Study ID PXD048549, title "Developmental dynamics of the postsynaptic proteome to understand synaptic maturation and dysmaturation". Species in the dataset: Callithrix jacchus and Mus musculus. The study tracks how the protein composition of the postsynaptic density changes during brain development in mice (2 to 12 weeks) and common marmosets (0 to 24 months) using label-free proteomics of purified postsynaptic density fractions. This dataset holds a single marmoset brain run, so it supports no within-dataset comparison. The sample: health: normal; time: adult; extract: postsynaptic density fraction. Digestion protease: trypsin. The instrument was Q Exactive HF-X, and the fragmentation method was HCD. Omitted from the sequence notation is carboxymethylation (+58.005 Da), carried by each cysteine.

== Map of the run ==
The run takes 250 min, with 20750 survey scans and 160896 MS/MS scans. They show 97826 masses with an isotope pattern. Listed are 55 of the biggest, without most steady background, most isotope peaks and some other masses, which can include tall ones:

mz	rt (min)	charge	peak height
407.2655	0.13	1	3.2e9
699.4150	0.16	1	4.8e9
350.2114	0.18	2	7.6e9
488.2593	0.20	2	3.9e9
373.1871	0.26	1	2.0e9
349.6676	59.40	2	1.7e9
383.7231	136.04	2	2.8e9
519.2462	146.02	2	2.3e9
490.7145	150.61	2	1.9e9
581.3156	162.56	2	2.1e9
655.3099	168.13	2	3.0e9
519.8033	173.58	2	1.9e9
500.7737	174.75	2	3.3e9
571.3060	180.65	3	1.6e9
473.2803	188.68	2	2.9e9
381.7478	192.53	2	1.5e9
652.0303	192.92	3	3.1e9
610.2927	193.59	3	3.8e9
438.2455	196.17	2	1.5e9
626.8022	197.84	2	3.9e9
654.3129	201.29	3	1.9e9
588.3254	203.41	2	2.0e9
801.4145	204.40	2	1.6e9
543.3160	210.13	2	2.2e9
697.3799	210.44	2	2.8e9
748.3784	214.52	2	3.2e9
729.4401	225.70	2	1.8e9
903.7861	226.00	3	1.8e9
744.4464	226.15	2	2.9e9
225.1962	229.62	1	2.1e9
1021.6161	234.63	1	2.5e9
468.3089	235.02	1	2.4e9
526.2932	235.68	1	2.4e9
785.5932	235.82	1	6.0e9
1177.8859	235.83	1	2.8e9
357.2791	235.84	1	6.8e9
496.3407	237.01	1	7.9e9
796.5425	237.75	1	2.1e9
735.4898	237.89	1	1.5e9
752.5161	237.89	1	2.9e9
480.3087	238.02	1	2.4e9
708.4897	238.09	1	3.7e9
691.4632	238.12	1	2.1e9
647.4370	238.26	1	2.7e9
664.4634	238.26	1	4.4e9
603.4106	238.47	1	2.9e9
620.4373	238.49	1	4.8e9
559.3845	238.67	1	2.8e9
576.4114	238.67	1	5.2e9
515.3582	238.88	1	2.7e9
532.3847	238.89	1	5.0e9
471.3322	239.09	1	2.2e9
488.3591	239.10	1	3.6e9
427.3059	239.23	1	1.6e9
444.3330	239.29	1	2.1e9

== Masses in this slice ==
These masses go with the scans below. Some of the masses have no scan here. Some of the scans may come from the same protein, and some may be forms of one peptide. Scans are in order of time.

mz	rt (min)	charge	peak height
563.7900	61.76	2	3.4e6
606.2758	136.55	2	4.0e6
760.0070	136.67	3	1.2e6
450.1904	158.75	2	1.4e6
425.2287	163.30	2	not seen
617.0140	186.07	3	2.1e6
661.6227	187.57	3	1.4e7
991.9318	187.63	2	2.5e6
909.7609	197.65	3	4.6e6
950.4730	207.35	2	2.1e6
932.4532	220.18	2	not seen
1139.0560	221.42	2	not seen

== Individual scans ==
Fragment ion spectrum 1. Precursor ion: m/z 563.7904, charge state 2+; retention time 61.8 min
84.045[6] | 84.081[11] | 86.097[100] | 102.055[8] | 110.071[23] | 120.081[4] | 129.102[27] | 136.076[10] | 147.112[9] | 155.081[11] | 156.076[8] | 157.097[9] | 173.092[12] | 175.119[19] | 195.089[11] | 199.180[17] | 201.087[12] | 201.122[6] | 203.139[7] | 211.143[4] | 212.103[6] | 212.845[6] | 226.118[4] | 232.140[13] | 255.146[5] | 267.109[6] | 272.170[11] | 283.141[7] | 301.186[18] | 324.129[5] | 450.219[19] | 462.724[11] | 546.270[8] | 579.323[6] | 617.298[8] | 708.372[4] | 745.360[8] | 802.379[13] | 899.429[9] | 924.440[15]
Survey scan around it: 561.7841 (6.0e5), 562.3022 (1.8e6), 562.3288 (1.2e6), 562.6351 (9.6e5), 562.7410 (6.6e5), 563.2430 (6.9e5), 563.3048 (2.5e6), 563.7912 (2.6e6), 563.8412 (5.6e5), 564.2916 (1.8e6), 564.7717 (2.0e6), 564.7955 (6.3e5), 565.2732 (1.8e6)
Top hit: GVEESPQVPGK (probable)
Fragment annotation: 84.045 (E-H2O immonium), 84.081 (K-NH3 immonium), 102.055 (E immonium), 129.102 (a2), 147.112 (y1), 157.097 (b2), 301.186 (y3)

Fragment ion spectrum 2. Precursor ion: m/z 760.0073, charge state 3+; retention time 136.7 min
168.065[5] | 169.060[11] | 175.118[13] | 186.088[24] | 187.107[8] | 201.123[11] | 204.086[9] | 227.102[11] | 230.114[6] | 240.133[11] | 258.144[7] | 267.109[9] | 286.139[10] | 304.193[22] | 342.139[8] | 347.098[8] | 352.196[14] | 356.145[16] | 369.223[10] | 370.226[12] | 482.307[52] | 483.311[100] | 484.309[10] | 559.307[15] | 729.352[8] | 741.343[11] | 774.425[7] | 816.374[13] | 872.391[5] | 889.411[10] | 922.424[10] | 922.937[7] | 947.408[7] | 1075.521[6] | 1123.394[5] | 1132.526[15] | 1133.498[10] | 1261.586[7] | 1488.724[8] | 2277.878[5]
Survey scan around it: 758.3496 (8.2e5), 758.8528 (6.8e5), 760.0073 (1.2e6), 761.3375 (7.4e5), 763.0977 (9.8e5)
Top hit: ANCSPEEPCQQTVSKPEVSK at M+1 (probable)
Fragment annotation: 169.060 (b2-NH3), 186.088 (b2), 347.098 (b3), 559.307 (y5), 774.425 (y7), 922.424 (y16++), 1488.724 (y13)

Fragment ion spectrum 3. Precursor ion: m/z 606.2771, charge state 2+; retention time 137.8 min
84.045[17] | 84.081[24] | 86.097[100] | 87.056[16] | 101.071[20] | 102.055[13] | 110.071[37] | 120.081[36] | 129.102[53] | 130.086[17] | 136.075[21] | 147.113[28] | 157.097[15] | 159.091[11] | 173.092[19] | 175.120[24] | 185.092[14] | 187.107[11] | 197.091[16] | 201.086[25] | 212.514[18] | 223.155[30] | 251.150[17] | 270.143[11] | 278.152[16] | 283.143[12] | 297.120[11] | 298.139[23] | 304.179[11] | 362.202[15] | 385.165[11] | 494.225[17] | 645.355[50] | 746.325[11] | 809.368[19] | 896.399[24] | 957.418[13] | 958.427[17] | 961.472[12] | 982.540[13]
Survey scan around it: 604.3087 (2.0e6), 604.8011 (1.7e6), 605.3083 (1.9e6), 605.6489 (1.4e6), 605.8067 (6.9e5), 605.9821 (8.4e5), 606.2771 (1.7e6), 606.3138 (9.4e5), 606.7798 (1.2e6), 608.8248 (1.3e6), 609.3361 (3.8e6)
Top hit: (ac)-ATTSSEVSEMK (confident)
Fragment annotation: 84.045 (E-H2O immonium), 84.081 (K-NH3 immonium), 102.055 (E immonium), 129.102 (y1-H2O), 130.086 (y1-NH3), 147.113 (y1), 187.107 (a2), 197.091 (b2-H2O), 278.152 (y2), 298.139 (b3-H2O), 494.225 (y4), 809.368 (y7), 896.399 (y8)

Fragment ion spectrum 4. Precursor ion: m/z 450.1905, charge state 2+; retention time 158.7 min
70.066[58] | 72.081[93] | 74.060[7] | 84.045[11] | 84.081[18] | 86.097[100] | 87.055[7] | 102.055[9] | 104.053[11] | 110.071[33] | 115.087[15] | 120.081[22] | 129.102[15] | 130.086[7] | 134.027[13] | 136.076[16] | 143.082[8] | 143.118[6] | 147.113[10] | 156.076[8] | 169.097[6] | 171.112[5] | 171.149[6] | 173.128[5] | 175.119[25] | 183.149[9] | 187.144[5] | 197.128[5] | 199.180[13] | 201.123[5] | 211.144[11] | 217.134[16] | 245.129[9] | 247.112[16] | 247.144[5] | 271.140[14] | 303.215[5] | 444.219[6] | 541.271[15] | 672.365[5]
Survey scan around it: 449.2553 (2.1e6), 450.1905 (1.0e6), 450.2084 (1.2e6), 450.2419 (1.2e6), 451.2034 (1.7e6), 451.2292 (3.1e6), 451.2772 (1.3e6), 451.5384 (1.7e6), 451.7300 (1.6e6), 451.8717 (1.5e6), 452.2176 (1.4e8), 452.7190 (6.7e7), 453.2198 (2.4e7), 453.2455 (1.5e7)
Top hit: AACLCFR (probable)
Fragment annotation: 86.097 (L/I immonium), 115.087 (a2), 120.081 (F immonium), 143.082 (b2), 175.119 (y1)

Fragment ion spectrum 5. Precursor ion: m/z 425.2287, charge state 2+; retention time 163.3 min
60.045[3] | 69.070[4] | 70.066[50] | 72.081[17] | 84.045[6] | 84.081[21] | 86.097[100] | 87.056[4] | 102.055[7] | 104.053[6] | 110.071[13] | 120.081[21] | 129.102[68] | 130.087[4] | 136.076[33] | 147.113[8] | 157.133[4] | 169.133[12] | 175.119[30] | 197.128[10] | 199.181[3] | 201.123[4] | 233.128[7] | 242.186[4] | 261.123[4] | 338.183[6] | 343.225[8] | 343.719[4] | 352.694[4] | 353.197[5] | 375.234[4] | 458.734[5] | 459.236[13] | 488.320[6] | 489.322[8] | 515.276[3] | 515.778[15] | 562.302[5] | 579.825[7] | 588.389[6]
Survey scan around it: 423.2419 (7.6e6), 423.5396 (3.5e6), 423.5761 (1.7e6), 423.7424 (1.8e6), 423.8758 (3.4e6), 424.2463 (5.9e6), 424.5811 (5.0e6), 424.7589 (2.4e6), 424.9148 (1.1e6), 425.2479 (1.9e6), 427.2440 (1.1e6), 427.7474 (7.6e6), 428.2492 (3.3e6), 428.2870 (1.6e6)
Top hit: SSICLLR (possible) or LSCLSIR (unlikely)
Another sequence also explains some of the peaks.
Fragment annotation (first sequence): 60.045 (a1), 86.097 (L/I immonium), 175.119 (y1), 562.302 (y4)

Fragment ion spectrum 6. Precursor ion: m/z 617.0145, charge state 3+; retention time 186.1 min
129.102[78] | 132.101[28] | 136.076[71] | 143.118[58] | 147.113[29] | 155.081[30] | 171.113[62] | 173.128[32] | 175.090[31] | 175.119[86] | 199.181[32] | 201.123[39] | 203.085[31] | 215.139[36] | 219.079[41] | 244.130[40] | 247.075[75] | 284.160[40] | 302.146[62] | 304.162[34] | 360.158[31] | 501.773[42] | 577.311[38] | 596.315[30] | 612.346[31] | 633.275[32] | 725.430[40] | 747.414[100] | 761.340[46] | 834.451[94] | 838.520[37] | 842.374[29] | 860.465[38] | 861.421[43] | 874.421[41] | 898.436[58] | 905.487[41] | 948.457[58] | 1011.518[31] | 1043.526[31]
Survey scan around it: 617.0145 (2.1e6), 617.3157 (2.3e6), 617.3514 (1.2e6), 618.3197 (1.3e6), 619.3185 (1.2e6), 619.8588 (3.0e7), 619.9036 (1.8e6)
Top hit: RQQLDEQILLLQHSK (probable)
Fragment annotation: 129.102 (y1-H2O), 147.113 (y1), 612.346 (y5), 725.430 (y6), 838.520 (y7), 898.436 (b7), 1011.518 (b8)

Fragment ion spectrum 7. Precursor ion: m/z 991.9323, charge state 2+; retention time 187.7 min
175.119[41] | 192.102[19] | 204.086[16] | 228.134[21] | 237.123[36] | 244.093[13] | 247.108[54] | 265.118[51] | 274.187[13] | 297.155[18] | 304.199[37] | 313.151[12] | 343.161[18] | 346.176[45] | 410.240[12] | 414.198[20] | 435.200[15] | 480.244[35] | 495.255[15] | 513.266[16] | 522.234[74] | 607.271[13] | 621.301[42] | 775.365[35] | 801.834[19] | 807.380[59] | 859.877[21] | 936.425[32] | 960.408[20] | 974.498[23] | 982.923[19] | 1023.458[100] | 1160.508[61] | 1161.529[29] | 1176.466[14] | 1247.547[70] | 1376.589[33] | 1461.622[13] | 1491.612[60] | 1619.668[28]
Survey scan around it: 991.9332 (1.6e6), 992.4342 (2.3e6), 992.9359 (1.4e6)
Top hit: YTVQDESHSEWVSCVR (confident)
Fragment annotation: 175.119 (y1), 228.134 (internal VQ), 237.123 (a2), 244.093 (internal QD), 247.108 (b2-H2O), 265.118 (b2), 274.187 (y2), 343.161 (internal VQD), 346.176 (b3-H2O), 435.200 (y3), 522.234 (y4), 607.271 (b5), 621.301 (y5), 801.834 (y13-NH3++), 807.380 (y6), 859.877 (y14++), 936.425 (y7), 960.408 (b8), 982.923 (precursor-H2O++), 1023.458 (y8), 1160.508 (y9), 1176.466 (b10), 1247.547 (y10), 1376.589 (y11), 1461.622 (b12), 1491.612 (y12), 1619.668 (y13)

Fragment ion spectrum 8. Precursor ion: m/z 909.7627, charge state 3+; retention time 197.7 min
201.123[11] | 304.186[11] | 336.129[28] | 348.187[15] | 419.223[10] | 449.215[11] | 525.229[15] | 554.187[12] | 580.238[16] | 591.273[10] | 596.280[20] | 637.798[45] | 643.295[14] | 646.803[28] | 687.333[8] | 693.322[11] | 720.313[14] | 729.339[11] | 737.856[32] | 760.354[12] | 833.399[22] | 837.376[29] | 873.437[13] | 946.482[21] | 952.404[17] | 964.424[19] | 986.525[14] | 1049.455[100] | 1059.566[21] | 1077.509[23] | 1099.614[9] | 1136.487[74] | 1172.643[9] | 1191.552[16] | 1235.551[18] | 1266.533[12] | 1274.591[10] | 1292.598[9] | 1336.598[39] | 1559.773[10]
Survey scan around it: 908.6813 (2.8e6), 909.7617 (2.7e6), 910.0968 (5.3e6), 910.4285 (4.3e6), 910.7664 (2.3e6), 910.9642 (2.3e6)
Top hit: TN(-nh3)HIGHTGYLNTVTVSPDGSLCASGGK (likely)
Fragment annotation: 201.123 (internal TV), 336.129 (b3), 348.187 (y4), 419.223 (y5), 449.215 (b4), 525.229 (y11++), 580.238 (y6), 596.280 (b11++), 637.798 (b12-H2O++), 643.295 (b6), 646.803 (b12++), 687.333 (b13-H2O++), 693.322 (y7), 737.856 (b14-H2O++), 760.354 (y16-NH3++), 837.376 (y9), 952.404 (y10), 964.424 (b9), 1049.455 (y11), 1077.509 (b10), 1136.487 (y12), 1191.552 (b11), 1235.551 (y13), 1274.591 (b12-H2O), 1292.598 (b12), 1336.598 (y14)

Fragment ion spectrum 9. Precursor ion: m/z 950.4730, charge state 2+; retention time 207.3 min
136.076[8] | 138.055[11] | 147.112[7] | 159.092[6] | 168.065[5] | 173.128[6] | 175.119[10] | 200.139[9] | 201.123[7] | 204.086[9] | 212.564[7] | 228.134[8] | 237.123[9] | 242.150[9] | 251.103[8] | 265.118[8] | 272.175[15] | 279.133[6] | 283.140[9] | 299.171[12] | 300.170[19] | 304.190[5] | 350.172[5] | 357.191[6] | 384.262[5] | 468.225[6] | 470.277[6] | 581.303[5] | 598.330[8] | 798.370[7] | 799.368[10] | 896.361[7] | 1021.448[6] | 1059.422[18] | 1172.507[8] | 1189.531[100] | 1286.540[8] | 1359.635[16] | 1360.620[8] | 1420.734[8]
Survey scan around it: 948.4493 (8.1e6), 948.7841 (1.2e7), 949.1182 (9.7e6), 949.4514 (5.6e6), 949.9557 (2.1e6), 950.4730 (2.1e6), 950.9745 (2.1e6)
Top hit: WLLQGIPAGTTEEEEAR (probable)
Fragment annotation: 159.092 (W immonium), 175.119 (y1), 242.150 (internal LQ), 272.175 (a2), 299.171 (internal LQG), 300.170 (b2), 357.191 (y3-H2O), 581.303 (b5-NH3), 598.330 (b5), 1021.448 (y9), 1172.507 (y11-NH3), 1189.531 (y11), 1359.635 (y13)

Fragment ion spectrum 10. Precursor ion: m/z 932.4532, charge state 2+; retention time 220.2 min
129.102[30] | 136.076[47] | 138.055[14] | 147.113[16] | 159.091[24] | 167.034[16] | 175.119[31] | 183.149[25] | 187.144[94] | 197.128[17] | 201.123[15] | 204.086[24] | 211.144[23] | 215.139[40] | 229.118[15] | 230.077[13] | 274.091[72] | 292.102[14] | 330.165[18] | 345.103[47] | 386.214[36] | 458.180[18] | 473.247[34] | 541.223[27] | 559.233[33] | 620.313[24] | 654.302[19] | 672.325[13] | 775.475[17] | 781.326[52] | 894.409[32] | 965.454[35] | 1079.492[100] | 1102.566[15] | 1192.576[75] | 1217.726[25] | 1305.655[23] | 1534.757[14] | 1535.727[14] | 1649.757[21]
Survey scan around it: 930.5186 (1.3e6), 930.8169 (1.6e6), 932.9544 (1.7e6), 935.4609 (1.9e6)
Top hit: TLDGGDIINALCFSPNR (confident)
Fragment annotation: 175.119 (y1), 187.144 (a2), 197.128 (b2-H2O), 201.123 (internal LD-CO), 215.139 (b2), 229.118 (internal LD), 230.077 (internal DGG), 330.165 (b3), 345.103 (internal DGGD), 386.214 (y3), 473.247 (y4), 541.223 (b6-H2O), 559.233 (b6), 620.313 (y5), 654.302 (b7-H2O), 672.325 (b7), 781.326 (y6), 894.409 (y7), 965.454 (y8), 1079.492 (y9), 1192.576 (y10), 1305.655 (y11), 1649.757 (y15)

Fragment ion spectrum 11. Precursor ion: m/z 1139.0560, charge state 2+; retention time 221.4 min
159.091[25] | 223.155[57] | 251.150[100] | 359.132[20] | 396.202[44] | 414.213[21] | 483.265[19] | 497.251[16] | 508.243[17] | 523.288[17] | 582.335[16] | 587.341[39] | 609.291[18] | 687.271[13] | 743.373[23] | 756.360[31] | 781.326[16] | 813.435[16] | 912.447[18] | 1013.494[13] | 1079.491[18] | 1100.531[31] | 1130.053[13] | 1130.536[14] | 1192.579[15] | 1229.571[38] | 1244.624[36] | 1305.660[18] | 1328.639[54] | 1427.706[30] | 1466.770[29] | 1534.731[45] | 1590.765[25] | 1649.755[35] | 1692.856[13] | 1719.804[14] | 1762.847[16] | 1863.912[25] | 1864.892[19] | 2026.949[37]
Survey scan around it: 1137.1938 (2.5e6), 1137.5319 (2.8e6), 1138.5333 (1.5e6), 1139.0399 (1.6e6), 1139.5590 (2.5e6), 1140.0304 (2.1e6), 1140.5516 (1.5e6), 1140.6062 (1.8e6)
Against scan 10, this peptide measures about 413.21 Da heavier. Shared peaks include that scan's y6, y9, y10, y11 and y15. Moved by the same mass: scan 10's b3 to 743.373 (b6 here).
Top hit: HLYTLDGGDIINALCFSPNR (probable)
Fragment annotation: 223.155 (a2), 251.150 (b2), 396.202 (b3-H2O), 414.213 (b3), 497.251 (b4-H2O), 743.373 (b6), 781.326 (y6), 1079.491 (y9), 1130.053 (precursor-H2O++), 1130.536 (precursor-NH3++), 1192.579 (y10), 1305.660 (y11), 1534.731 (y14), 1649.755 (y15), 1762.847 (y16), 2026.949 (y18)

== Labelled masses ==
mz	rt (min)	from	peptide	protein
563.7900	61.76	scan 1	GVEESPQVPGK	PRRT2
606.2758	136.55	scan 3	(ac)-ATTSSEVSEMK	PRRT2
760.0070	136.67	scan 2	ANCSPEEPCQQTVSKPEVSK at M+1	PRRT2
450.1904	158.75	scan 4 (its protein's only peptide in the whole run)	AACLCFR	Nudt3 (or a close relative) (rests on one peptide)
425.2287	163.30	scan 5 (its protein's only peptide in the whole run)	SSICLLR (only a guess)	Allc (or a close relative), if the peptide is right (rests on one peptide)
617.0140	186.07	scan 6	RQQLDEQILLLQHSK	PALM2AKAP2
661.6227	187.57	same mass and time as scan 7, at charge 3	YTVQDESHSEWVSCVR	Rack1
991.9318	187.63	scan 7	YTVQDESHSEWVSCVR	Rack1
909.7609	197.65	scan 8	TN(-nh3)HIGHTGYLNTVTVSPDGSLCASGGK (uncertain)	Rack1, if the peptide is right
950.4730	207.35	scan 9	WLLQGIPAGTTEEEEAR	PALM2AKAP2
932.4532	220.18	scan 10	TLDGGDIINALCFSPNR	Rack1
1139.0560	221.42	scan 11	HLYTLDGGDIINALCFSPNR	Rack1

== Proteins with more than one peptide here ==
- Scans 1, 2 and 3: 3 peptides of Proline rich transmembrane protein 2 (PRRT2, F7BIC3). These scans cover residues 2-23 and 97-116 of its 384 residues.
- Scans 6 and 9: 2 peptides of PALM2 and AKAP2 fusion (PALM2AKAP2, A0A2R8N245). These scans cover residues 28-42 and 50-66 of its 1297 residues.
- Scans 7, 10 and 11: 3 peptides of Small ribosomal subunit protein RACK1 (Rack1, P68040, Mus musculus). These scans cover residues 140-155 and 226-245 of its 317 residues. Scan 8 may belong here too.